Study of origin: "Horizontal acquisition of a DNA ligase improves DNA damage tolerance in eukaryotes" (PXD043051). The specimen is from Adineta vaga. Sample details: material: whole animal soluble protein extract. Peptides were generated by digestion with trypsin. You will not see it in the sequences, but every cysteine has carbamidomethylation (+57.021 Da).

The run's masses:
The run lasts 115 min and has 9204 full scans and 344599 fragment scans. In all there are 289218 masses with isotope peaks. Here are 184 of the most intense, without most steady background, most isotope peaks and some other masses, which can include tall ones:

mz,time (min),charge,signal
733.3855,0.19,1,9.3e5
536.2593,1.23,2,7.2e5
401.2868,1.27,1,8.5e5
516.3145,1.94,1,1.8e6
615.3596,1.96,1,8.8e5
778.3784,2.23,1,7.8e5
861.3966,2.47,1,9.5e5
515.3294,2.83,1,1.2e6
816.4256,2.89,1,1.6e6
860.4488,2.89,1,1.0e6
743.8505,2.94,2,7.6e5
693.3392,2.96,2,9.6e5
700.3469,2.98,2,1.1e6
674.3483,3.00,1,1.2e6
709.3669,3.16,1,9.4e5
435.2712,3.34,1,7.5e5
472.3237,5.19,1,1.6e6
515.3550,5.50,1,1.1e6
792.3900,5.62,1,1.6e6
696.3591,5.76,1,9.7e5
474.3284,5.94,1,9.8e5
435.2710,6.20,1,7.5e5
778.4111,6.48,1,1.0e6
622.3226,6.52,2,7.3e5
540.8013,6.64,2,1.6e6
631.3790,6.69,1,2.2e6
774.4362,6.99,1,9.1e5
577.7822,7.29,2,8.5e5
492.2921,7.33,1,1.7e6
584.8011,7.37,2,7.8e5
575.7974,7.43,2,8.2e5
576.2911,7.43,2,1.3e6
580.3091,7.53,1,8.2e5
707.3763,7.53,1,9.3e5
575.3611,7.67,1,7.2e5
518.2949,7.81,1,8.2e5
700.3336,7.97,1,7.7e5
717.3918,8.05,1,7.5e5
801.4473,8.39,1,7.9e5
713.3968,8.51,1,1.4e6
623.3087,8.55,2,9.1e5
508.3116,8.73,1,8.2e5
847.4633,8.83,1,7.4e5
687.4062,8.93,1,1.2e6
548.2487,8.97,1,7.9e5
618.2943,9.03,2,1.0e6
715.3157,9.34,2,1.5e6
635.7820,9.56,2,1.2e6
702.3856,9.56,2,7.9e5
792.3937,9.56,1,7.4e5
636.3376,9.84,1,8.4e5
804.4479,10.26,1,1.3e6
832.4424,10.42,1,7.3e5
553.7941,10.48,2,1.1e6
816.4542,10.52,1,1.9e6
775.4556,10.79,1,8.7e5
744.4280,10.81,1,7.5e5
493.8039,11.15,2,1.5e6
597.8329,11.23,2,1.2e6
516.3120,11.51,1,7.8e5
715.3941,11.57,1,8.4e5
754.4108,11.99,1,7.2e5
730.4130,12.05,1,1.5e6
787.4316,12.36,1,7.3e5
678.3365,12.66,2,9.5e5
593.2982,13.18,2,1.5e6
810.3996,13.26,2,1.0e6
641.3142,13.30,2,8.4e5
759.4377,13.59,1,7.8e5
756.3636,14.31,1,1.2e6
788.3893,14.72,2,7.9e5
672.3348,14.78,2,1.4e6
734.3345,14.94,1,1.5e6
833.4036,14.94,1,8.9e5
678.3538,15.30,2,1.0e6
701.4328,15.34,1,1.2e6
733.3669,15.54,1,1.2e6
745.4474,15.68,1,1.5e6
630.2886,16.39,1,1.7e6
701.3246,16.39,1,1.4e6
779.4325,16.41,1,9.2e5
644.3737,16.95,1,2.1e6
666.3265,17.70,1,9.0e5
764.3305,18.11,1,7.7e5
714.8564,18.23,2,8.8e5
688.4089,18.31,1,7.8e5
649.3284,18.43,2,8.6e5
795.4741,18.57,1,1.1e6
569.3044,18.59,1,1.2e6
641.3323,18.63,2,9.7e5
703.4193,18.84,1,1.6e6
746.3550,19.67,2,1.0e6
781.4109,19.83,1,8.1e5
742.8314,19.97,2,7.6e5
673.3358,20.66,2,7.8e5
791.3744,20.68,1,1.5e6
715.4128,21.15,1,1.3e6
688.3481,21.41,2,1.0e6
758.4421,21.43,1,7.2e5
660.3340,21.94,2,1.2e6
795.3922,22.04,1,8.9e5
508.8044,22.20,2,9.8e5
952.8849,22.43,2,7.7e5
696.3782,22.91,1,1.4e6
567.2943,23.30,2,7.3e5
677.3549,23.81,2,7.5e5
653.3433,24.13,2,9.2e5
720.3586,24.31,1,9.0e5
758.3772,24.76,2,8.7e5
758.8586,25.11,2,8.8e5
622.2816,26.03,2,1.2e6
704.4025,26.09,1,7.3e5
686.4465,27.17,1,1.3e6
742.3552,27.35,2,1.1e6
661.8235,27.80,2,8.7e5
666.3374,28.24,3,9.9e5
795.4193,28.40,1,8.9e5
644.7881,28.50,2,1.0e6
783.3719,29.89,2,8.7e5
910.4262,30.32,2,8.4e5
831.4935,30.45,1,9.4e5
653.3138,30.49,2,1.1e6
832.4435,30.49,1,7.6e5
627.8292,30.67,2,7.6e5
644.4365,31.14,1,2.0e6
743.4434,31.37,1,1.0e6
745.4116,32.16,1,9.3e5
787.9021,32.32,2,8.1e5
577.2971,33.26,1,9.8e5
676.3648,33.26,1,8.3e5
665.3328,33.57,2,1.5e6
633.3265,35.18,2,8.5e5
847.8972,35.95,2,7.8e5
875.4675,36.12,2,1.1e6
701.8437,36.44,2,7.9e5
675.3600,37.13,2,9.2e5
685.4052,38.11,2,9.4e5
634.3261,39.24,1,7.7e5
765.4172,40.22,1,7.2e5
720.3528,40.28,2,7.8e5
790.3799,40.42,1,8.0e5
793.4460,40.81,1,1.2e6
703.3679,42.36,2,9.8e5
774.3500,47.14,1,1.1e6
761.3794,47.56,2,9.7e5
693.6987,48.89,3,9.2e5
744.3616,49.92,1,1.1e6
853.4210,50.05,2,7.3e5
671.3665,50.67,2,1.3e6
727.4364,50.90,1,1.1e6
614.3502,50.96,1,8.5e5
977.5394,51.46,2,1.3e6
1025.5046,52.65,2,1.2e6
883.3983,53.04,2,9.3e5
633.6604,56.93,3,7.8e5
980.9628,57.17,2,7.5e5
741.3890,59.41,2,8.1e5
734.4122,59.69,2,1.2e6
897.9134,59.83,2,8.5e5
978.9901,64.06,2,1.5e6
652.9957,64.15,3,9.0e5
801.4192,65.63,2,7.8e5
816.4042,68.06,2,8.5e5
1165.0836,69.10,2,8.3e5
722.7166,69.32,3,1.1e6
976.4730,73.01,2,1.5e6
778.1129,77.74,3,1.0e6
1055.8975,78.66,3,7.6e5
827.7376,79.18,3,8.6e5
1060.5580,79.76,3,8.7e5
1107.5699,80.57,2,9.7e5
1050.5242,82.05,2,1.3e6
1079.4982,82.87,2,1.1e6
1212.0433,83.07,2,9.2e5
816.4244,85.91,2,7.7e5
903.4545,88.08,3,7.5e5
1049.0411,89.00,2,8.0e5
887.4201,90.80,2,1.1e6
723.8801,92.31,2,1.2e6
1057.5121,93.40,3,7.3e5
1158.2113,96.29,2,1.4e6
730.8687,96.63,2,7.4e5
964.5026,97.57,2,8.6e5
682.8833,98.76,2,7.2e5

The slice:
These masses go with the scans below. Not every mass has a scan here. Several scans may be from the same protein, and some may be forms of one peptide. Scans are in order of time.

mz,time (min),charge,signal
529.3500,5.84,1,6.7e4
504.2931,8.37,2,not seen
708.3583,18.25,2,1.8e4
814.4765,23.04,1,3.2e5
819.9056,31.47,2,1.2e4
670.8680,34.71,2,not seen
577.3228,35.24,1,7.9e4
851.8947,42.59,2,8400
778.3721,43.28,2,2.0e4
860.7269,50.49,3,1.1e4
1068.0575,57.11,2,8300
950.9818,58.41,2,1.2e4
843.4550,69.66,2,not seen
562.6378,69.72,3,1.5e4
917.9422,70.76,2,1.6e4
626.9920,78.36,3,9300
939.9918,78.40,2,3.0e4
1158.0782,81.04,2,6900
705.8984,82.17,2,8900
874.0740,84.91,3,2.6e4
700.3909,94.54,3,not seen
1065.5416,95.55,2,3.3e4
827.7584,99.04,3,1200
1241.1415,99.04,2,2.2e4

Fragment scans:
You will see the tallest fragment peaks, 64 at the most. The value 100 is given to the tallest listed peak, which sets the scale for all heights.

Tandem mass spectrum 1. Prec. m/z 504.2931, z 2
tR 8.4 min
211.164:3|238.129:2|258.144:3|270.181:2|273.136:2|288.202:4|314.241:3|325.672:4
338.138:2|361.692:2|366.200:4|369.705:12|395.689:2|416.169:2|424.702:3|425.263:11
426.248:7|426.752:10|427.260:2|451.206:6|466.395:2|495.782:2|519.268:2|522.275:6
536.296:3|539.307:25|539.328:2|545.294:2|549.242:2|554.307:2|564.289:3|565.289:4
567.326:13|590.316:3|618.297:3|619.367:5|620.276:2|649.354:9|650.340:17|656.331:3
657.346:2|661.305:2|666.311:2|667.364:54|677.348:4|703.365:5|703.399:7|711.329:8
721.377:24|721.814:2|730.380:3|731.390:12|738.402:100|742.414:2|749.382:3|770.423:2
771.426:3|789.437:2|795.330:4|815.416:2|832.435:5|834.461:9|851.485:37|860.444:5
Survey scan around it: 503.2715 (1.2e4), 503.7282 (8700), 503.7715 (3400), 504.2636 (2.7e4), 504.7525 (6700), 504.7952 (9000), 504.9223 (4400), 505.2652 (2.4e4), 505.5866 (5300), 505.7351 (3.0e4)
Best hit: GVIAQNHIR
Conf.: confident, 99%
From: VWFA domain-containing protein (EDS130_LOCUS18120, A0A814LF33, Adineta ricciae)
Fragment annotation: 288.202 = y2; 425.263 = y3; 539.307 = y4; 667.364 = y5; 738.402 = y6; 369.705 = y6²⁺; 851.485 = y7; 426.248 = y7²⁺; 270.181 = b3; 522.275 = y4-NH3; 650.340 = y5-NH3; 325.672 = y5-NH3²⁺; 721.377 = y6-NH3; 834.461 = y7-NH3; 495.782 = precursor-NH3²⁺; 451.206 = internal AQNH

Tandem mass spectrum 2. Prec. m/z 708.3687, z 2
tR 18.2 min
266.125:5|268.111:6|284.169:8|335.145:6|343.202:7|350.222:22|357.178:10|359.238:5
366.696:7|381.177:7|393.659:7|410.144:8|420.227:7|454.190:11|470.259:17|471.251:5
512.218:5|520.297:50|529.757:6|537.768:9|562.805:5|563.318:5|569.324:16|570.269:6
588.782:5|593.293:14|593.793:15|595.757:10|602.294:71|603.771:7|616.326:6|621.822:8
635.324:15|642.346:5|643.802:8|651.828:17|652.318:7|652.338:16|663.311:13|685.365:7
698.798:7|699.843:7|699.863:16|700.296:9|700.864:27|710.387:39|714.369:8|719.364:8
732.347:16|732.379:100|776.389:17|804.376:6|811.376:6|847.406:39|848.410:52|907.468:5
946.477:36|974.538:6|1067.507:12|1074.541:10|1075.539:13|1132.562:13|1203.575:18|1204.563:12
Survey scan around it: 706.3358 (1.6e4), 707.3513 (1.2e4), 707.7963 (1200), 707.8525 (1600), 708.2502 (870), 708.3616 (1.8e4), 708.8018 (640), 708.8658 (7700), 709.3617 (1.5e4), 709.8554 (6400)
Best hit: LVEQVDPDHVHK
Conf.: confident, 99%
From: Dynein axonemal heavy chain 1 (EDS130_LOCUS19340, A0A814N5W7, Adineta ricciae)
Fragment annotation: 284.169 = y2; 520.297 = y4; 635.324 = y5; 732.379 = y6; 366.696 = y6²⁺; 847.406 = y7; 946.477 = y8; 1074.541 = y9; 537.768 = y9²⁺; 1203.575 = y10; 602.294 = y10²⁺; 651.828 = y11²⁺; 470.259 = b4; 569.324 = b5; 1132.562 = b10; 714.369 = y6-H2O; 593.293 = y10-H2O²⁺; 699.863 = precursor-NH3²⁺; 357.178 = internal VEQ; 593.793 = y10-H2O²⁺ isotope; 1075.539 = y9 isotope

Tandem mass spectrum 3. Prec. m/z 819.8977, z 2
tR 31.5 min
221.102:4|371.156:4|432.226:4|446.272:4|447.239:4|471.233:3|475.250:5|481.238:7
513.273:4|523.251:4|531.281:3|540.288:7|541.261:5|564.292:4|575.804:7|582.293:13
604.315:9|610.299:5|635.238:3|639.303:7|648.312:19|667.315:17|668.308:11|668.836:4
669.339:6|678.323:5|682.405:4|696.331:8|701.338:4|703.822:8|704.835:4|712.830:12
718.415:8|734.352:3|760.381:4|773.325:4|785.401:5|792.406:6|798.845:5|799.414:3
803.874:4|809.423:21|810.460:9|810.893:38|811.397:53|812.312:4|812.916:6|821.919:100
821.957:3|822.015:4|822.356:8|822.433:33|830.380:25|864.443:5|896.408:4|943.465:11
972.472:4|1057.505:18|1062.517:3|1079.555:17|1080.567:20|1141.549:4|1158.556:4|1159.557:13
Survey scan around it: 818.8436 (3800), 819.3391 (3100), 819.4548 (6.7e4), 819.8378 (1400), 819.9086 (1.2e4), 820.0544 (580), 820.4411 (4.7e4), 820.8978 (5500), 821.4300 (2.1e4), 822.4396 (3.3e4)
Best hit: TLEHTNIYGSSNFR
Conf.: confident, 99%
From: a variant or close relative of Polypeptide N-acetylgalactosaminyltransferase (EDS130_LOCUS3703, A0A813T7N0, Adineta ricciae)
Fragment annotation: 610.299 = y5; 667.315 = y6; 830.380 = y7; 943.465 = y8; 1057.505 = y9; 1158.556 = y10; 648.312 = y11²⁺; 712.830 = y12²⁺; 481.238 = b4; 582.293 = b5; 696.331 = b6; 809.423 = b7; 972.472 = b8; 1141.549 = y10-NH3; 639.303 = y11-H2O²⁺; 703.822 = y12-H2O²⁺; 760.381 = y13-H2O²⁺; 678.323 = b6-H2O; 810.893 = precursor-H2O²⁺; 811.397 = precursor-NH3²⁺

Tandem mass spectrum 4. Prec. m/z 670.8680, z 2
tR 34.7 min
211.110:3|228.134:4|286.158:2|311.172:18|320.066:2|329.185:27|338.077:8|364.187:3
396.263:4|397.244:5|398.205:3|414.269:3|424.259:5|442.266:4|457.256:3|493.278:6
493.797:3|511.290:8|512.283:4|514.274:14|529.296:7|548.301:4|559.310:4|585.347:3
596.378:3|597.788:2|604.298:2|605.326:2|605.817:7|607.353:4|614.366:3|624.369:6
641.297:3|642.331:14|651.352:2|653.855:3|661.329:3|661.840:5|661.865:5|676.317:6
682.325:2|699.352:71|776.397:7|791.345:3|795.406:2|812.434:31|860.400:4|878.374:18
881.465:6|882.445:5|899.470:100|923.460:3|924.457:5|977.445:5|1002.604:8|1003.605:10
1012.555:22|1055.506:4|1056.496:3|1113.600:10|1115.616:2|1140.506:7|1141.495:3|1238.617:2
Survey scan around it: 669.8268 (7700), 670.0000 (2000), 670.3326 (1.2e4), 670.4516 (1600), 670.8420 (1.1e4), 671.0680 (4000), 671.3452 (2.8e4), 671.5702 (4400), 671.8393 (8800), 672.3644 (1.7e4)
Best hit: LNTISLGQGQGPR
Conf.: confident, 99%
From: Dynein axonemal heavy chain 1 (EDS130_LOCUS19340, A0A814N5W7, Adineta ricciae)
Fragment annotation: 457.256 = y4; 514.274 = y5; 642.331 = y6; 699.352 = y7; 812.434 = y8; 899.470 = y9; 1113.600 = y11; 228.134 = b2; 329.185 = b3; 442.266 = b4; 529.296 = b5; 1012.555 = b10; 682.325 = y7-NH3; 795.406 = y8-NH3; 398.205 = y8-NH3²⁺; 881.465 = y9-H2O; 882.445 = y9-NH3; 548.301 = y11-H2O²⁺; 605.326 = y12-H2O²⁺; 605.817 = y12-NH3²⁺; 211.110 = b2-NH3; 311.172 = b3-H2O; 424.259 = b4-H2O; 511.290 = b5-H2O; 624.369 = b6-H2O; 414.269 = a4; 661.865 = precursor-H2O²⁺

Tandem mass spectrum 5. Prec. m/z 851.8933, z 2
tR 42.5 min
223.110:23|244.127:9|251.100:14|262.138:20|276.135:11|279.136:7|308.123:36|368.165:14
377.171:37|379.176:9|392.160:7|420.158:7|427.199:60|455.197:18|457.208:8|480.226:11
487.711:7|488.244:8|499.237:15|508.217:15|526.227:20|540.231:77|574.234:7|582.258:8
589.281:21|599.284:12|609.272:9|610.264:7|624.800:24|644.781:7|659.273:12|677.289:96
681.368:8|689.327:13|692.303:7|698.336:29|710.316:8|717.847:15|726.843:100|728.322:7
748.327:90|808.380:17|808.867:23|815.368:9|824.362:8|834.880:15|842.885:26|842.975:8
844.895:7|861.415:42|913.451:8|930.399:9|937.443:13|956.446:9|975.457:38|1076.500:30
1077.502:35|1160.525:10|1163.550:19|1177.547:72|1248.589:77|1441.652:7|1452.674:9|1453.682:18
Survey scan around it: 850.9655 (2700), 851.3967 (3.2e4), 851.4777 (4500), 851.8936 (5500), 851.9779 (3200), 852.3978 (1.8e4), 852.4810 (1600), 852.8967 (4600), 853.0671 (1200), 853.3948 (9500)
Best hit: SYGFATTNLAHYDDK
Conf.: confident, 99%
From: VWFA domain-containing protein (EDS130_LOCUS18120, A0A814LF33, Adineta ricciae)
Fragment annotation: 262.138 = y2; 377.171 = y3; 540.231 = y4; 677.289 = y5; 748.327 = y6; 861.415 = y7; 975.457 = y8; 1076.500 = y9; 1177.547 = y10; 589.281 = y10²⁺; 1248.589 = y11; 624.800 = y11²⁺; 698.336 = y12²⁺; 1452.674 = y13; 726.843 = y13²⁺; 808.380 = y14²⁺; 251.100 = b2; 308.123 = b3; 455.197 = b4; 526.227 = b5; 728.322 = b7; 1163.550 = b11; 1441.652 = b13; 244.127 = y2-H2O; 659.273 = y5-H2O; 1160.525 = y10-NH3; 689.327 = y12-H2O²⁺; 717.847 = y13-H2O²⁺; 508.217 = b5-H2O; 609.272 = b6-H2O; 710.316 = b7-H2O; 824.362 = b8-H2O; 937.443 = b9-H2O; 223.110 = a2; 427.199 = a4; 842.885 = precursor-H2O²⁺; 276.135 = internal GFA; 1077.502 = y9 isotope

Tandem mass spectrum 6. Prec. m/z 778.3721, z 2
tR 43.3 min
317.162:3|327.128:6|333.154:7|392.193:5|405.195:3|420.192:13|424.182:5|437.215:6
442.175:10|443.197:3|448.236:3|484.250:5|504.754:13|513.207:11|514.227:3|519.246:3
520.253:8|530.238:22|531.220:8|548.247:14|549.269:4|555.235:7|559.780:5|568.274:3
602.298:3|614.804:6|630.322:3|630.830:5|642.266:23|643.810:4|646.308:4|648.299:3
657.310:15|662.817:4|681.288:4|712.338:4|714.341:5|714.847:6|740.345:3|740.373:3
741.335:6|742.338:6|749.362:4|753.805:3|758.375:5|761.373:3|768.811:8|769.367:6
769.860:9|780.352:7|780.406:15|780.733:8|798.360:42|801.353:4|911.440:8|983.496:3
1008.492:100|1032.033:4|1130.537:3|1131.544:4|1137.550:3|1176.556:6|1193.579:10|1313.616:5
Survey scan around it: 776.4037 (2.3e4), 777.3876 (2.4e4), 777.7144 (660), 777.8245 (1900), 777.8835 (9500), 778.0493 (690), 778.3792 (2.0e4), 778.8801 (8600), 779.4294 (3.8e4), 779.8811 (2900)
Best hit: GASFGQPIGVSGCYR
Conf.: confident, 99%
From: Polypeptide N-acetylgalactosaminyltransferase (EDS130_LOCUS3703, A0A813T7N0, Adineta ricciae)
Fragment annotation: 555.235 = y4; 642.266 = y5; 741.335 = y6; 798.360 = y7; 911.440 = y8; 1008.492 = y9; 504.754 = y9²⁺; 1193.579 = y11; 714.341 = y13²⁺; 420.192 = b5; 548.247 = b6; 780.352 = y7-H2O; 559.780 = y10-H2O²⁺; 1176.556 = y11-NH3; 530.238 = b6-H2O; 531.220 = b6-NH3; 740.373 = b8-H2O; 983.496 = b11-H2O; 392.193 = a5; 520.253 = a6; 769.367 = precursor-H2O²⁺; 769.860 = precursor-NH3²⁺; 333.154 = internal FGQ; 714.847 = y13²⁺ isotope

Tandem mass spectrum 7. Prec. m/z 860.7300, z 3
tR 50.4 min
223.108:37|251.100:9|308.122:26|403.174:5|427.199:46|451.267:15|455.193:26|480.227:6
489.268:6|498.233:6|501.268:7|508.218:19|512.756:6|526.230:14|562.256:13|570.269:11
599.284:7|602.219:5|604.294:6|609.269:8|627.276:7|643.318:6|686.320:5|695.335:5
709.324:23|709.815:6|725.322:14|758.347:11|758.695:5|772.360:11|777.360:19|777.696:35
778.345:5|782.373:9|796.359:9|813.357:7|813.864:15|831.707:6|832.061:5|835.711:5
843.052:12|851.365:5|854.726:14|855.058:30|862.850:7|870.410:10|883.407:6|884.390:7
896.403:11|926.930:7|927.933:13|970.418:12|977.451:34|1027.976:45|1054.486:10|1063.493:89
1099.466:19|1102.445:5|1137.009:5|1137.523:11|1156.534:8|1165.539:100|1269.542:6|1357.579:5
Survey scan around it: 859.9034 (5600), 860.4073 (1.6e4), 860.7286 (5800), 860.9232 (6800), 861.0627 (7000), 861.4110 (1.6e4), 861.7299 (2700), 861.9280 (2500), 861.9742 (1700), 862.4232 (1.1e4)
Against scan 5, the neutral mass is about 877.40 Da heavier. Shared peaks include scan 5's b2, b3, b4 and b5. Shifted by that mass, divided by the ion's charge: that scan's y10²⁺ to 1027.976 (y17²⁺ here), y11²⁺ to 1063.493 (y18²⁺ here), y13²⁺ to 1165.539 (y20²⁺ here).
Best hit: SYGFATTNLAHYDDKNSEDLYR
Conf.: confident, 99%
From: VWFA domain-containing protein (EDS130_LOCUS18120, A0A814LF33, Adineta ricciae)
Fragment annotation: 451.267 = y3; 695.335 = y5; 782.373 = y6; 896.403 = y7; 512.756 = y8²⁺; 570.269 = y9²⁺; 813.357 = y13²⁺; 926.930 = y15²⁺; 977.451 = y16²⁺; 1027.976 = y17²⁺; 1063.493 = y18²⁺; 1165.539 = y20²⁺; 777.360 = y20³⁺; 251.100 = b2; 308.122 = b3; 455.193 = b4; 526.230 = b5; 627.276 = b6; 1054.486 = y18-H2O²⁺; 1156.534 = y20-H2O²⁺; 508.218 = b5-H2O; 609.269 = b6-H2O; 223.108 = a2; 427.199 = a4; 498.233 = a5; 599.284 = a6; 854.726 = precursor-H2O³⁺; 855.058 = precursor-NH3³⁺; 777.696 = y20³⁺ isotope

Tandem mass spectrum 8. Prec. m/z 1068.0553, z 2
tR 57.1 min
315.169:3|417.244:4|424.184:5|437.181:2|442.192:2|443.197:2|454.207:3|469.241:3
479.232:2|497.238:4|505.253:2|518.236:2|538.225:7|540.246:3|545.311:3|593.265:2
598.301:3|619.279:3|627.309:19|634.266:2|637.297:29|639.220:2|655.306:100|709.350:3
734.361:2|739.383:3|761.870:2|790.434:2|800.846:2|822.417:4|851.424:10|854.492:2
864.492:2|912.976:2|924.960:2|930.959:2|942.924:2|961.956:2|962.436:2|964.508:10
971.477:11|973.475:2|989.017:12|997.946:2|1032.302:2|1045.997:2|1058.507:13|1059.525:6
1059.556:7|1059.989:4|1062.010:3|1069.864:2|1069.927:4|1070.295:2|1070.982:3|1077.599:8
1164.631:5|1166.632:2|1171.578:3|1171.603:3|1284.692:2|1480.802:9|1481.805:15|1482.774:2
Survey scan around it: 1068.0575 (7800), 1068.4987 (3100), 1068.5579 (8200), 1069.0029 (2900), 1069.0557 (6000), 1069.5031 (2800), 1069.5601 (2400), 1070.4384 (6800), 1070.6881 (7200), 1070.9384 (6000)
Best hit: TGPGEGGVPVILSPAEEQAAQK
Conf.: probable, 90%
From: Polypeptide N-acetylgalactosaminyltransferase (EDS130_LOCUS3703, A0A813T7N0, Adineta ricciae)
Fragment annotation: 417.244 = y4; 545.311 = y5; 971.477 = y9; 1058.507 = y10; 1171.603 = y11; 1284.692 = y12; 1480.802 = y14; 790.434 = y15²⁺; 989.017 = y20²⁺; 442.192 = b5; 655.306 = b8; 851.424 = b10; 964.508 = b11; 1077.599 = b12; 1164.631 = b13; 424.184 = b5-H2O; 538.225 = b7-H2O; 637.297 = b8-H2O; 627.309 = a8; 1059.525 = precursor-NH3²⁺; 497.238 = internal PGEGGV; 1481.805 = y14 isotope

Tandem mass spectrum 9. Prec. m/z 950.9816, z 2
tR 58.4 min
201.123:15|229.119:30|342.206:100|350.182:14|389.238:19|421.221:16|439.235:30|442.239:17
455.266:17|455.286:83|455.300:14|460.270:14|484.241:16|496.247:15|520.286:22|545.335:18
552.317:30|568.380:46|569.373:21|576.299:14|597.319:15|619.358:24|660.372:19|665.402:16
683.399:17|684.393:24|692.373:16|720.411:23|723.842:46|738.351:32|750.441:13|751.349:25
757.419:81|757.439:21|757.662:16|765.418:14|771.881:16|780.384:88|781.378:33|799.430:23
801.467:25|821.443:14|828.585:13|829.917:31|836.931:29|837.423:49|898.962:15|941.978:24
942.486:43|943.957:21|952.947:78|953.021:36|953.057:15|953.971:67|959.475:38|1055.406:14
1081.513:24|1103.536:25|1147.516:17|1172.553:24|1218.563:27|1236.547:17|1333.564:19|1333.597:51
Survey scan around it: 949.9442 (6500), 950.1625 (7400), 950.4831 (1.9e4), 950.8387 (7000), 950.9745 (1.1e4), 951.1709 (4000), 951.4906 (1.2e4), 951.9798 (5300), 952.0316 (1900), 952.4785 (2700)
Best hit: DIILIDDGSSDPDLKER
Conf.: confident, 99%
From: Polypeptide N-acetylgalactosaminyltransferase (EDS130_LOCUS3703, A0A813T7N0, Adineta ricciae)
Fragment annotation: 545.335 = y4; 660.372 = y5; 757.419 = y6; 959.475 = y8; 1103.536 = y10; 1218.563 = y11; 1333.597 = y12; 723.842 = y13²⁺; 780.384 = y14²⁺; 836.931 = y15²⁺; 229.119 = b2; 342.206 = b3; 455.286 = b4; 568.380 = b5; 683.399 = b6; 942.486 = b9; 771.881 = y14-NH3²⁺; 837.423 = b8-H2O; 201.123 = a2; 941.978 = precursor-H2O²⁺

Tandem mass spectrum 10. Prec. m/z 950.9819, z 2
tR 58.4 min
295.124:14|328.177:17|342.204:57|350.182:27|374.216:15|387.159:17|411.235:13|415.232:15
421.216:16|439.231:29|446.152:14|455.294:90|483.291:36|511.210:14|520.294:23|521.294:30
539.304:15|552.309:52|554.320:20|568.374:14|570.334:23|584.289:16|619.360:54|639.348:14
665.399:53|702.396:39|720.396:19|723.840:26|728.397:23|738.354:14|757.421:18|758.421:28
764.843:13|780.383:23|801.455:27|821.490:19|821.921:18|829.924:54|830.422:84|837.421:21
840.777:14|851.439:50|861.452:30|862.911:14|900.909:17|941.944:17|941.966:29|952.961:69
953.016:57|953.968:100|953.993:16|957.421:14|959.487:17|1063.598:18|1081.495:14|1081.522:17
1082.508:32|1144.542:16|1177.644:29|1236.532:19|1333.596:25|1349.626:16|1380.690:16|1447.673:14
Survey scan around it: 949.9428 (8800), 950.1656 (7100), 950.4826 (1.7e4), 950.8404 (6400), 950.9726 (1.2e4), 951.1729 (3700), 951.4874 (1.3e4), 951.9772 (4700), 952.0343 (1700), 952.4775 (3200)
Same precursor as scan 9 and at about the same time. Recurring here: scan 9's b3, b4, b5, y6, y8, y12, y13²⁺ and y14²⁺.
Best hit: DIILIDDGSSDPDLKER
Conf.: probable, 90%
From: Polypeptide N-acetylgalactosaminyltransferase (EDS130_LOCUS3703, A0A813T7N0, Adineta ricciae)
Fragment annotation: 757.421 = y6; 959.487 = y8; 1333.596 = y12; 723.840 = y13²⁺; 780.383 = y14²⁺; 342.204 = b3; 455.294 = b4; 568.374 = b5; 1144.542 = b11; 415.232 = y3-NH3; 665.399 = b6-H2O; 941.966 = precursor-H2O²⁺

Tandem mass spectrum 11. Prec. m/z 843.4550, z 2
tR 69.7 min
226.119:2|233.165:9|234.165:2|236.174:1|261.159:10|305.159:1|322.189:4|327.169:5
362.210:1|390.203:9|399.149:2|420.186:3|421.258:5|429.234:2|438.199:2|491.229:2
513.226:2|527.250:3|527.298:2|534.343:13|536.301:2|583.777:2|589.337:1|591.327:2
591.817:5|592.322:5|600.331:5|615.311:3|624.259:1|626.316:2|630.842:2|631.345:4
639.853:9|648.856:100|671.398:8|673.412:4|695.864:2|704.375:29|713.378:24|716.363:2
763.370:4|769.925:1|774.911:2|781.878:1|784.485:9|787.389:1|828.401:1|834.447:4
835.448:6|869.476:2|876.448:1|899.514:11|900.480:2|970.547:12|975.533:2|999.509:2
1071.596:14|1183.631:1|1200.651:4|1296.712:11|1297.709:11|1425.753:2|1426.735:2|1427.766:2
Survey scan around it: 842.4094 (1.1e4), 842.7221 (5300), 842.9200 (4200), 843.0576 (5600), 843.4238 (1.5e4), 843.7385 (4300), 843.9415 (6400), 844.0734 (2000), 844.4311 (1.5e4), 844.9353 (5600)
Best hit: FIEPQTADLHLVFR
Conf.: confident, 99%
From: Dynein axonemal heavy chain 1 (EDS130_LOCUS19340, A0A814N5W7, Adineta ricciae)
Fragment annotation: 322.189 = y2; 421.258 = y3; 534.343 = y4; 671.398 = y5; 784.485 = y6; 899.514 = y7; 970.547 = y8; 1071.596 = y9; 536.301 = y9²⁺; 600.331 = y10²⁺; 1296.712 = y11; 648.856 = y11²⁺; 1425.753 = y12; 713.378 = y12²⁺; 769.925 = y13²⁺; 261.159 = b2; 390.203 = b3; 615.311 = b5; 716.363 = b6; 787.389 = b7; 305.159 = y2-NH3; 527.298 = y9-H2O²⁺; 591.327 = y10-H2O²⁺; 591.817 = y10-NH3²⁺; 639.853 = y11-H2O²⁺; 704.375 = y12-H2O²⁺; 233.165 = a2; 362.210 = a3; 834.447 = precursor-H2O²⁺; 226.119 = internal PQ; 327.169 = internal PQT; 626.316 = internal PQTADL; 592.322 = y10-NH3²⁺ isotope; 1297.709 = y11 isotope

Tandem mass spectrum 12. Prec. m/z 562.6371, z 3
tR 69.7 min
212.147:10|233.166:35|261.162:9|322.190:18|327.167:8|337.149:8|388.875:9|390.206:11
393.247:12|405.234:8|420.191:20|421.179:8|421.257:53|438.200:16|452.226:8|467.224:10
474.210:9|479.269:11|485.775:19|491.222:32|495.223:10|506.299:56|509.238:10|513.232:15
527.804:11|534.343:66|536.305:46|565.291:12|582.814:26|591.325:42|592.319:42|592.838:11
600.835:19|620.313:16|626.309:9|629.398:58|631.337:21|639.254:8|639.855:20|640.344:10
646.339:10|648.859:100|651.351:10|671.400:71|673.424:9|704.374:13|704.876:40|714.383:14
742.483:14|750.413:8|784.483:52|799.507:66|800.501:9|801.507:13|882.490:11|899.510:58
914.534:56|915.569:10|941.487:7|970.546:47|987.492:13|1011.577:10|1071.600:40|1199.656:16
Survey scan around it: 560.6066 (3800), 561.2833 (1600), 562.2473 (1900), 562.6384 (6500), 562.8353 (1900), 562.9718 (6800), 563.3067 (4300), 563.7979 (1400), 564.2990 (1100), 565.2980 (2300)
Same neutral mass as scan 11, in a different charge state and at about the same time. Shared peaks include scan 11's y4, y5, y6, y7, y8, y9, y9²⁺ and y11²⁺.
Best hit: FIEPQTADLHLVFR
Conf.: confident, 99%
From: Dynein axonemal heavy chain 1 (EDS130_LOCUS19340, A0A814N5W7, Adineta ricciae)
Fragment annotation: 322.190 = y2; 421.257 = y3; 534.343 = y4; 671.400 = y5; 784.483 = y6; 899.510 = y7; 970.546 = y8; 485.775 = y8²⁺; 1071.600 = y9; 536.305 = y9²⁺; 1199.656 = y10; 648.859 = y11²⁺; 261.162 = b2; 390.206 = b3; 882.490 = y7-NH3; 591.325 = y10-H2O²⁺; 639.855 = y11-H2O²⁺; 640.344 = y11-NH3²⁺; 704.374 = y12-H2O²⁺; 704.876 = y12-NH3²⁺; 233.166 = a2; 327.167 = internal PQT; 513.232 = internal PQTAD

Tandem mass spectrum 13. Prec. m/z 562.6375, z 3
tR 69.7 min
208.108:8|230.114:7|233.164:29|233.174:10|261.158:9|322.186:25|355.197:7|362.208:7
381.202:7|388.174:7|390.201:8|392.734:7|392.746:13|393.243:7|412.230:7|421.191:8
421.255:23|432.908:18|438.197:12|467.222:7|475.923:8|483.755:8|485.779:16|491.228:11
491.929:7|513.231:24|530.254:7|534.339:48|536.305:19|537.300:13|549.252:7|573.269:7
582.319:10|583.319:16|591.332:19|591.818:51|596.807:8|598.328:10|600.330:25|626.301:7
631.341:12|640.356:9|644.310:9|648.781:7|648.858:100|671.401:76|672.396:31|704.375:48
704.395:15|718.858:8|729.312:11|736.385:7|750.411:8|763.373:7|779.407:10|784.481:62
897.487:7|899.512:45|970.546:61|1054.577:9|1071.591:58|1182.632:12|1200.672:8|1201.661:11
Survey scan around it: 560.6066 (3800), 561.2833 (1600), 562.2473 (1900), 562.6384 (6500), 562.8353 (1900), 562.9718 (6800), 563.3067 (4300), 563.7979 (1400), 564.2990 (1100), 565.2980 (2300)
The same precursor as scan 12 and at about the same time. Shared peaks include scan 12's y5, y6, y7, y8, y8²⁺, y9, y9²⁺ and y11²⁺.
Best hit: FIEPQTADLHLVFR
Conf.: confident, 99%
From: Dynein axonemal heavy chain 1 (EDS130_LOCUS19340, A0A814N5W7, Adineta ricciae)
Fragment annotation: 322.186 = y2; 421.255 = y3; 534.339 = y4; 671.401 = y5; 784.481 = y6; 392.746 = y6²⁺; 899.512 = y7; 970.546 = y8; 485.779 = y8²⁺; 1071.591 = y9; 536.305 = y9²⁺; 600.330 = y10²⁺; 648.858 = y11²⁺; 432.908 = y11³⁺; 475.923 = y12³⁺; 261.158 = b2; 390.201 = b3; 1054.577 = y9-NH3; 1182.632 = y10-NH3; 591.332 = y10-H2O²⁺; 591.818 = y10-NH3²⁺; 640.356 = y11-NH3²⁺; 704.375 = y12-H2O²⁺; 233.164 = a2; 362.208 = a3; 230.114 = internal QT; 513.231 = internal PQTAD

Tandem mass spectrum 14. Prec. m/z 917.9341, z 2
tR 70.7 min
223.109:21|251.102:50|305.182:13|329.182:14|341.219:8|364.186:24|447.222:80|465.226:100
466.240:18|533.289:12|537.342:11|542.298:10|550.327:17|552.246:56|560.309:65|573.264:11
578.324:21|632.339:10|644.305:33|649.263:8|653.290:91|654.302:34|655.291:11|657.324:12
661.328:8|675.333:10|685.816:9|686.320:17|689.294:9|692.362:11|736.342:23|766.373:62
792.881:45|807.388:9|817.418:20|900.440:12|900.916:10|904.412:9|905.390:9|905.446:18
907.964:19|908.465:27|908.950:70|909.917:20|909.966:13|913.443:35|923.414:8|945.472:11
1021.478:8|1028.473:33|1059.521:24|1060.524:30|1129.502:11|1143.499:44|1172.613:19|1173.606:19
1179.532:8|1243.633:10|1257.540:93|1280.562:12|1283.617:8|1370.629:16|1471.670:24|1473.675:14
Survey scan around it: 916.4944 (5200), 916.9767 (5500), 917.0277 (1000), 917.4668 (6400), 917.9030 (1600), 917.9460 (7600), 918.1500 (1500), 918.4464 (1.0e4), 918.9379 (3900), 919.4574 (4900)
Best hit: SYITLNDDFLTSCTGK
Conf.: confident, 99%
From: a variant or close relative of Dynein axonemal heavy chain 1 (EDS130_LOCUS19340, A0A814N5W7, Adineta ricciae)
Fragment annotation: 305.182 = y3; 552.246 = y5; 653.290 = y6; 766.373 = y7; 913.443 = y8; 1028.473 = y9; 1143.499 = y10; 1257.540 = y11; 685.816 = y12²⁺; 1471.670 = y13; 736.342 = y13²⁺; 792.881 = y14²⁺; 251.102 = b2; 364.186 = b3; 578.324 = b5; 692.362 = b6; 807.388 = b7; 1283.617 = b11; 447.222 = b4-H2O; 560.309 = b5-H2O; 675.333 = b6-NH3; 904.412 = b8-H2O; 905.390 = b8-NH3; 223.109 = a2; 550.327 = a5
Probably mixed in: QLSFNALNQWNEQIK/2 at m/z 916.97, with 329.182 = b3; 661.328 = b6; 817.418 = y6; 945.472 = y7; 1059.521 = y8

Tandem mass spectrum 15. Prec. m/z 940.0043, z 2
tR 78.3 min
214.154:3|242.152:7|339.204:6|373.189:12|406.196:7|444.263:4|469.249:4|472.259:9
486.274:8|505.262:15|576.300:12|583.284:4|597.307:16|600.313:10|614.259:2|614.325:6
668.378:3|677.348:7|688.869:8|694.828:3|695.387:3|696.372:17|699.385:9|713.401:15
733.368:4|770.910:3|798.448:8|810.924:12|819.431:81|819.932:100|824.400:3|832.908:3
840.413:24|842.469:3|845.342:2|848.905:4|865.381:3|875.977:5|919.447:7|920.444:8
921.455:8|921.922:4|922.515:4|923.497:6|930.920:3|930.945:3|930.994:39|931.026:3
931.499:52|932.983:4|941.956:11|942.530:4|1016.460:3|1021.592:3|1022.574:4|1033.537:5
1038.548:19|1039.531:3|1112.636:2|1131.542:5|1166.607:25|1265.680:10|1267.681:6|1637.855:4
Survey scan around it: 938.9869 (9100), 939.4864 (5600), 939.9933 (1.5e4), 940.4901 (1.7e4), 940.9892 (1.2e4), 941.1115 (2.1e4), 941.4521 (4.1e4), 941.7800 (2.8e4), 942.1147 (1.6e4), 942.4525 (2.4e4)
Best hit: QLPFQVQVVYTAVDGSK
Conf.: confident, 99%
From: VWFA domain-containing protein (EDS130_LOCUS18120, A0A814LF33, Adineta ricciae)
Fragment annotation: 406.196 = y4; 505.262 = y5; 576.300 = y6; 677.348 = y7; 840.413 = y8; 1038.548 = y10; 1166.607 = y11; 1265.680 = y12; 770.910 = y14²⁺; 1637.855 = y15; 819.431 = y15²⁺; 875.977 = y16²⁺; 242.152 = b2; 339.204 = b3; 486.274 = b4; 614.325 = b5; 713.401 = b6; 688.869 = y13-NH3²⁺; 810.924 = y15-NH3²⁺; 469.249 = b4-NH3; 597.307 = b5-NH3; 695.387 = b6-H2O; 696.372 = b6-NH3; 922.515 = b8-H2O; 923.497 = b8-NH3; 1021.592 = b9-H2O; 1022.574 = b9-NH3; 214.154 = a2; 930.994 = precursor-H2O²⁺; 931.499 = precursor-NH3²⁺; 373.189 = internal PFQ; 472.259 = internal PFQV; 600.313 = internal PFQVQ; 699.385 = internal PFQVQV; 819.932 = y15²⁺ isotope

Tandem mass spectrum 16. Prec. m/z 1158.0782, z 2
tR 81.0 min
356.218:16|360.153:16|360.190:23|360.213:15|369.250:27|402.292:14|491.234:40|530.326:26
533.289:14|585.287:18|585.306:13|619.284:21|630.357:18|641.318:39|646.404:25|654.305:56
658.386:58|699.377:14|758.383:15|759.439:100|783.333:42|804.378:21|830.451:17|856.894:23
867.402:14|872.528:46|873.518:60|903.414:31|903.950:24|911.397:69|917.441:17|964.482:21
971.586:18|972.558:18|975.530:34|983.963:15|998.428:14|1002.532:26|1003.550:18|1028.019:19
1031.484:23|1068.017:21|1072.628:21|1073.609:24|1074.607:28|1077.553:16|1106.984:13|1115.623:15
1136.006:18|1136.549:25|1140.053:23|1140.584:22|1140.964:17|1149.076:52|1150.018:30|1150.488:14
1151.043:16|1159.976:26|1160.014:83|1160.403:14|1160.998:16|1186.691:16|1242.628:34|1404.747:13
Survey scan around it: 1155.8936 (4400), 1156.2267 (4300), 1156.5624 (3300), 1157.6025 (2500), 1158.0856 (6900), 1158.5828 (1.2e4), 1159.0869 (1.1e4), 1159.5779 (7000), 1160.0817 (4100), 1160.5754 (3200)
Best hit: YPVMYEQSMNTVLTQEIIR
Conf.: confident, 99%
From: a variant or close relative of Dynein axonemal heavy chain 1 (EDS130_LOCUS19340, A0A814N5W7, Adineta ricciae)
Fragment annotation: 530.326 = y4; 658.386 = y5; 759.439 = y6; 872.528 = y7; 971.586 = y8; 1072.628 = y9; 1186.691 = y10; 1404.747 = y12; 1028.019 = y17²⁺; 360.190 = b3; 491.234 = b4; 654.305 = b5; 783.333 = b6; 911.397 = b7; 998.428 = b8; 758.383 = y13-NH3²⁺; 903.950 = y15-H2O²⁺; 1068.017 = y18-NH3²⁺; 1149.076 = precursor-H2O²⁺; 356.218 = internal EII

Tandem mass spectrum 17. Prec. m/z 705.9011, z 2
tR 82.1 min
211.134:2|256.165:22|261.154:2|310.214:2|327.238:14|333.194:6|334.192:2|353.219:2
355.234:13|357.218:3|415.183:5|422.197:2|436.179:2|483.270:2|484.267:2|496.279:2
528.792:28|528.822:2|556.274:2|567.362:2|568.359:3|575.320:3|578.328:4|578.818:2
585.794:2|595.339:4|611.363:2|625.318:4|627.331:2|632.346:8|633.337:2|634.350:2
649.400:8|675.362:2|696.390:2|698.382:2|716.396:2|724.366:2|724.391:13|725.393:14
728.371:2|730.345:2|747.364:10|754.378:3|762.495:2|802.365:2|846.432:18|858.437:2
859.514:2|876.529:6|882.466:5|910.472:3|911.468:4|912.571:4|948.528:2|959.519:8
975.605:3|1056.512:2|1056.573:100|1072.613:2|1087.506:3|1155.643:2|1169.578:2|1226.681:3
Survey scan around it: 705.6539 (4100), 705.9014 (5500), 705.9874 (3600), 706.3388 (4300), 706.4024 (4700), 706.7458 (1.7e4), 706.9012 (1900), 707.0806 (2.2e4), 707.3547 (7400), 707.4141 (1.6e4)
Best hit: ALAVPIVDGLEWK
Conf.: confident, 99%
From: Polypeptide N-acetylgalactosaminyltransferase (EDS130_LOCUS3703, A0A813T7N0, Adineta ricciae)
Fragment annotation: 333.194 = y2; 575.320 = y4; 632.346 = y5; 747.364 = y6; 846.432 = y7; 959.519 = y8; 1056.573 = y9; 528.792 = y9²⁺; 1155.643 = y10; 578.328 = y10²⁺; 1226.681 = y11; 256.165 = b3; 355.234 = b4; 730.345 = y6-NH3; 327.238 = a4; 310.214 = internal VPI; 415.183 = internal DGLE

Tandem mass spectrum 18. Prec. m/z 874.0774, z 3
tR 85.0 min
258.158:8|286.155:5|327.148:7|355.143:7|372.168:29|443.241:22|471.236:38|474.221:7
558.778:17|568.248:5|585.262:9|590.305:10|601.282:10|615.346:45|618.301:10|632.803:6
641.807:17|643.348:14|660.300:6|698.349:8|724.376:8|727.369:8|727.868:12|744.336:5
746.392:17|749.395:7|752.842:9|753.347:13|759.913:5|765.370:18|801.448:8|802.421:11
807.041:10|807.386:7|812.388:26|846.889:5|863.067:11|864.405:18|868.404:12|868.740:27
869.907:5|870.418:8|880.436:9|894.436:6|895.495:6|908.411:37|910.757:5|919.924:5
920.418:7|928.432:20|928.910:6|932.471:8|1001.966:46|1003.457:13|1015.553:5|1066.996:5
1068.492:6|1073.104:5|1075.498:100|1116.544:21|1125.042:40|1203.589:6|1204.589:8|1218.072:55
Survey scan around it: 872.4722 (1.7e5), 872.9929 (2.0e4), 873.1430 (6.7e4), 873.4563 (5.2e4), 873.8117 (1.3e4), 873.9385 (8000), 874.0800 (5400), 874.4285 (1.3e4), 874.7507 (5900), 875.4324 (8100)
Best hit: GQWVFFQNCHLSPSWMPTLER
Conf.: confident, 99%
From: Dynein axonemal heavy chain 1 (EDS130_LOCUS19340, A0A814N5W7, Adineta ricciae)
Fragment annotation: 615.346 = y5; 746.392 = y6; 932.471 = y7; 1116.544 = y9; 558.778 = y9²⁺; 1203.589 = y10; 727.369 = y12²⁺; 807.386 = y13²⁺; 864.405 = y14²⁺; 928.432 = y15²⁺; 1001.966 = y16²⁺; 1075.498 = y17²⁺; 1125.042 = y18²⁺; 1218.072 = y19²⁺; 812.388 = y19³⁺; 372.168 = b3; 471.236 = b4; 618.301 = b5; 765.370 = b6; 752.842 = b12²⁺; 1003.457 = b16²⁺; 286.155 = y2-H2O; 919.924 = y15-NH3²⁺; 1066.996 = y17-NH3²⁺; 355.143 = b3-NH3; 601.282 = b5-NH3; 744.336 = b12-NH3²⁺; 928.910 = b15-H2O²⁺; 443.241 = a4; 590.305 = a5; 868.404 = precursor-NH3³⁺; 727.868 = y12²⁺ isotope; 753.347 = b12²⁺ isotope; 868.740 = precursor-NH3³⁺ isotope; 920.418 = y15-NH3²⁺ isotope; 1204.589 = y10 isotope

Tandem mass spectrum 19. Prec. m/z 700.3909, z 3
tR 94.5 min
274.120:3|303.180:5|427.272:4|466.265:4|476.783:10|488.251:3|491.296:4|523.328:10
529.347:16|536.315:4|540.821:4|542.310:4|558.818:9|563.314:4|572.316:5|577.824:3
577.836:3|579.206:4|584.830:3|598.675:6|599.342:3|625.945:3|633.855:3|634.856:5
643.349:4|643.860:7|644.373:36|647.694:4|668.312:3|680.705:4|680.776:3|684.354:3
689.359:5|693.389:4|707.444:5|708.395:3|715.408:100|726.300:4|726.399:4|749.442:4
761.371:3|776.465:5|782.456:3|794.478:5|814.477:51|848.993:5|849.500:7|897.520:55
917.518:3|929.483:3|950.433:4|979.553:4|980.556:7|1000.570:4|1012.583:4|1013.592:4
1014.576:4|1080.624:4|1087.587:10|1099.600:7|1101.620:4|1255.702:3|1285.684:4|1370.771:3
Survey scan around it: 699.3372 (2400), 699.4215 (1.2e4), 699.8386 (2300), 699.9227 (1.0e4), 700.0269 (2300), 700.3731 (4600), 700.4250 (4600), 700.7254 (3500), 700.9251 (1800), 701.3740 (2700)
Best hit: AAYPSLKPLASWVADLIQR
Conf.: confident, 99%
From: a variant or close relative of Dynein axonemal heavy chain 1 (EDS130_LOCUS19340, A0A814N5W7, Adineta ricciae)
Fragment annotation: 303.180 = y2; 529.347 = y4; 644.373 = y5; 715.408 = y6; 814.477 = y7; 1000.570 = y8; 1087.587 = y9; 848.993 = y15²⁺; 897.520 = y16²⁺; 1014.576 = y18²⁺; 1012.583 = b10; 1099.600 = b11; 1285.684 = b12; 643.349 = b12²⁺; 274.120 = internal SW; 523.328 = internal PSLKP; 849.500 = y15²⁺ isotope; 1013.592 = b10 isotope

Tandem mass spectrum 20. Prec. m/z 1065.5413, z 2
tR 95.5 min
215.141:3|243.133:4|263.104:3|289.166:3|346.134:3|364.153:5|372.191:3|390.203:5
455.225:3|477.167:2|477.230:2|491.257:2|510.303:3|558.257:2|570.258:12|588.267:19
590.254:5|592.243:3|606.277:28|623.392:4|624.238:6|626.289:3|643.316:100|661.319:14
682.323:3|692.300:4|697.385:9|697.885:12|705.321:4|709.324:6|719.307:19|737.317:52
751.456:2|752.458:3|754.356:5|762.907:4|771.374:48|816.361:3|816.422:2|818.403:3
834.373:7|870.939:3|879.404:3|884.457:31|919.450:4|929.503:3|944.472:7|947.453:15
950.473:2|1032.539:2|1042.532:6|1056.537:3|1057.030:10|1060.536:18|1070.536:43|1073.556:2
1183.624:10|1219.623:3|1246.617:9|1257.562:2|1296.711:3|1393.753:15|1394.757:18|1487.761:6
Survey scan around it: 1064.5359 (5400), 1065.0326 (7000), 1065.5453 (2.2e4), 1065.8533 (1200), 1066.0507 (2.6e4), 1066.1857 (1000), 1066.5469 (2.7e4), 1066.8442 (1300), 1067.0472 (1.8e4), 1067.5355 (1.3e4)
Best hit: ELFTEMPVIWLQPEQNR
Conf.: confident, 99%
From: a variant or close relative of Dynein axonemal heavy chain 1 (EDS130_LOCUS19340, A0A814N5W7, Adineta ricciae)
Fragment annotation: 289.166 = y2; 643.316 = y5; 771.374 = y6; 884.457 = y7; 1070.536 = y8; 1183.624 = y9; 870.939 = y14²⁺; 944.472 = y15²⁺; 243.133 = b2; 390.203 = b3; 947.453 = b8; 1060.536 = b9; 1246.617 = b10; 1487.761 = b12; 626.289 = y5-NH3; 754.356 = y6-NH3; 372.191 = b3-H2O; 1042.532 = b9-H2O; 215.141 = a2; 1032.539 = a9; 1056.537 = precursor-H2O²⁺; 1057.030 = precursor-NH3²⁺

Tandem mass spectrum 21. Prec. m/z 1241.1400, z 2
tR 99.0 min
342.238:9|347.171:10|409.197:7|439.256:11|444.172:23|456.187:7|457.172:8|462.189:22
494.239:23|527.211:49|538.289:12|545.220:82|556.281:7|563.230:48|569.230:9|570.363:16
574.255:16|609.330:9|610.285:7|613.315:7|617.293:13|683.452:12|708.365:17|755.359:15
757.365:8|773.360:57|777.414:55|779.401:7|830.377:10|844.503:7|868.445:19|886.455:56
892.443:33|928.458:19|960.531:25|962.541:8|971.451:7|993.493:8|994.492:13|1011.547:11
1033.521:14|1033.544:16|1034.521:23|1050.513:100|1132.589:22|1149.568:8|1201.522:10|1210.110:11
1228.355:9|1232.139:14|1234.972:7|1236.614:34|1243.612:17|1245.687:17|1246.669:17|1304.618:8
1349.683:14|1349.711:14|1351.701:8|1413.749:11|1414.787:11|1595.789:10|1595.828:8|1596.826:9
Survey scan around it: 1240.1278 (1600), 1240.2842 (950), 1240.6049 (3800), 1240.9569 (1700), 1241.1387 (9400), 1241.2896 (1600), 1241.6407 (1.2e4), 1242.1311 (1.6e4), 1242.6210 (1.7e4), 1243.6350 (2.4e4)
Best hit: DSSATTPLIFVLSVGTDPAADLYK
Conf.: confident, 99%
From: Dynein axonemal heavy chain 1 (EDS130_LOCUS19340, A0A814N5W7, Adineta ricciae)
Fragment annotation: 538.289 = y4; 609.330 = y5; 777.414 = y7; 892.443 = y8; 993.493 = y9; 1050.513 = y10; 1149.568 = y11; 1236.614 = y12; 1349.683 = y13; 1595.828 = y15; 462.189 = b5; 563.230 = b6; 773.360 = b8; 886.455 = b9; 1033.521 = b10; 1132.589 = b11; 1245.687 = b12; 444.172 = b5-H2O; 545.220 = b6-H2O; 755.359 = b8-H2O; 868.445 = b9-H2O; 1413.749 = b14-H2O; 1232.139 = precursor-H2O²⁺; 570.363 = internal PLIFV; 683.452 = internal PLIFVL; 1596.826 = y15 isotope
Probably mixed in: AMLEEAQGPINFTM[Oxidation]LLTLFGDR/2 at m/z 1242.12, with 347.171 = y3; 494.239 = y4; 574.255 = b5; 708.365 = y6; 830.377 = b8

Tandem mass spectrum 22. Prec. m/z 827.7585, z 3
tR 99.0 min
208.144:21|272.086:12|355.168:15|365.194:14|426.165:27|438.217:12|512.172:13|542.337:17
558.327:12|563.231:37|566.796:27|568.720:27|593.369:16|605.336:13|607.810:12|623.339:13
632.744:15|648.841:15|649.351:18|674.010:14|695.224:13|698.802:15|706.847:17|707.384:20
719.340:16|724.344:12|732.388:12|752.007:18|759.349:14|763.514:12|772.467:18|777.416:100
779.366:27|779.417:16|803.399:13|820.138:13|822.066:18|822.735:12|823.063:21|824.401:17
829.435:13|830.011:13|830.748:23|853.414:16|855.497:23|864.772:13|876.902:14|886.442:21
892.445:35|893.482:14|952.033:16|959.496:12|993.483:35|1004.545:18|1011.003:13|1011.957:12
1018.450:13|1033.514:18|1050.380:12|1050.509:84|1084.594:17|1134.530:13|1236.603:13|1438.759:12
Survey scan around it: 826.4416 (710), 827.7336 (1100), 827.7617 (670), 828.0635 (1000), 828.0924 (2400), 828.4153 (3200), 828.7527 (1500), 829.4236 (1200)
Same neutral mass as scan 21, at another charge and at about the same time. Shared peaks include that scan's b6, b9, b10, y7, y8, y9, y10 and y12.
Best hit: DSSATTPLIFVLSVGTDPAADLYK
Conf.: probable, 90%
From: Dynein axonemal heavy chain 1 (EDS130_LOCUS19340, A0A814N5W7, Adineta ricciae)
Fragment annotation: 777.416 = y7; 892.445 = y8; 993.483 = y9; 1050.509 = y10; 1236.603 = y12; 563.231 = b6; 886.442 = b9; 1033.514 = b10; 438.217 = y8-NH3²⁺; 272.086 = b3-H2O

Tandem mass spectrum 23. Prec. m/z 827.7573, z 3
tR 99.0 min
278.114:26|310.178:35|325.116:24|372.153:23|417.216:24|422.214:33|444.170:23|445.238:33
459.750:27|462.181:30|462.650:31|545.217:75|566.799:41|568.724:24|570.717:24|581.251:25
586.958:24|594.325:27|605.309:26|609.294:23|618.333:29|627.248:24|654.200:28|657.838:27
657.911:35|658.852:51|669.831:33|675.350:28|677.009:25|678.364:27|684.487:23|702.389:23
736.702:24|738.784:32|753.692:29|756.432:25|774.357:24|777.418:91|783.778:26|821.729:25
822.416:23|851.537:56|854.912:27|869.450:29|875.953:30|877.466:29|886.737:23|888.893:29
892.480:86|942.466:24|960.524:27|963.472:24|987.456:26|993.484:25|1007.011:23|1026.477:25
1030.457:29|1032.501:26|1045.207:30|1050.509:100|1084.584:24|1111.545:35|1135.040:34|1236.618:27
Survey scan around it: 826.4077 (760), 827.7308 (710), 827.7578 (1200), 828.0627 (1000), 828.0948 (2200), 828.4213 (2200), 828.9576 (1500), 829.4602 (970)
The same precursor as scan 22 and at about the same time. Recurring here: that scan's y7, y9, y10 and y12.
Best hit: DSSATTPLIFVLSVGTDPAADLYK
Conf.: probable, 90%
From: Dynein axonemal heavy chain 1 (EDS130_LOCUS19340, A0A814N5W7, Adineta ricciae)
Fragment annotation: 310.178 = y2; 777.418 = y7; 993.484 = y9; 1050.509 = y10; 1236.618 = y12; 675.350 = y13²⁺; 462.181 = b5; 1032.501 = y10-H2O; 444.170 = b5-H2O; 545.217 = b6-H2O

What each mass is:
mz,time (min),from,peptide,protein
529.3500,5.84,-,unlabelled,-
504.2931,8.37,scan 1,GVIAQNHIR,VWFA domain-containing protein (A0A814LF33)
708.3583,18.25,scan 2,LVEQVDPDHVHK,Dynein axonemal heavy chain 1 (A0A814N5W7)
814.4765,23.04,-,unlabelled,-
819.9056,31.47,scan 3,TLEHTNIYGSSNFR,a variant or close relative of Polypeptide N-acetylgalactosaminyltransferase (A0A813T7N0)
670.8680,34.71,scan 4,LNTISLGQGQGPR,Dynein axonemal heavy chain 1 (A0A814N5W7)
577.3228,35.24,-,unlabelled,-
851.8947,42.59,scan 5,SYGFATTNLAHYDDK,VWFA domain-containing protein (A0A814LF33)
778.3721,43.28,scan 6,GASFGQPIGVSGCYR,Polypeptide N-acetylgalactosaminyltransferase (A0A813T7N0)
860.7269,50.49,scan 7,SYGFATTNLAHYDDKNSEDLYR,VWFA domain-containing protein (A0A814LF33)
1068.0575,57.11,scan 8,TGPGEGGVPVILSPAEEQAAQK,Polypeptide N-acetylgalactosaminyltransferase (A0A813T7N0)
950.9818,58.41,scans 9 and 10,DIILIDDGSSDPDLKER,Polypeptide N-acetylgalactosaminyltransferase (A0A813T7N0)
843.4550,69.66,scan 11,FIEPQTADLHLVFR,Dynein axonemal heavy chain 1 (A0A814N5W7)
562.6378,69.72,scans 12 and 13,FIEPQTADLHLVFR,Dynein axonemal heavy chain 1 (A0A814N5W7)
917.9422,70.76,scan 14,SYITLNDDFLTSCTGK,a variant or close relative of Dynein axonemal heavy chain 1 (A0A814N5W7)
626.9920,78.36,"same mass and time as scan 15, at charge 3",QLPFQVQVVYTAVDGSK,VWFA domain-containing protein (A0A814LF33)
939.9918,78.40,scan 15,QLPFQVQVVYTAVDGSK,VWFA domain-containing protein (A0A814LF33)
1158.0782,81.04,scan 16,YPVMYEQSMNTVLTQEIIR,a variant or close relative of Dynein axonemal heavy chain 1 (A0A814N5W7)
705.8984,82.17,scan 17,ALAVPIVDGLEWK,Polypeptide N-acetylgalactosaminyltransferase (A0A813T7N0)
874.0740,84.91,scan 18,GQWVFFQNCHLSPSWMPTLER,Dynein axonemal heavy chain 1 (A0A814N5W7)
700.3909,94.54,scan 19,AAYPSLKPLASWVADLIQR,a variant or close relative of Dynein axonemal heavy chain 1 (A0A814N5W7)
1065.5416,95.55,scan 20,ELFTEMPVIWLQPEQNR,a variant or close relative of Dynein axonemal heavy chain 1 (A0A814N5W7)
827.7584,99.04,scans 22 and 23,DSSATTPLIFVLSVGTDPAADLYK,Dynein axonemal heavy chain 1 (A0A814N5W7)
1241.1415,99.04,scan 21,DSSATTPLIFVLSVGTDPAADLYK,Dynein axonemal heavy chain 1 (A0A814N5W7)

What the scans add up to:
- Scans 1, 5, 7 and 15: 4 peptides of VWFA domain-containing protein (EDS130_LOCUS18120, A0A814LF33, Adineta ricciae). These scans cover residues 494-510, 535-543 and 681-702 of its 743 residues.
- Scans 2, 4, 11, 12, 13, 14, 16, 18, 19, 20, 21, 22 and 23: 9 peptides of Dynein axonemal heavy chain 1 (EDS130_LOCUS19340, A0A814N5W7, Adineta ricciae) or of its close relatives.
- Scans 3, 6, 8, 9, 10 and 17: 5 peptides of Polypeptide N-acetylgalactosaminyltransferase (EDS130_LOCUS3703, A0A813T7N0, Adineta ricciae) or of its close relatives.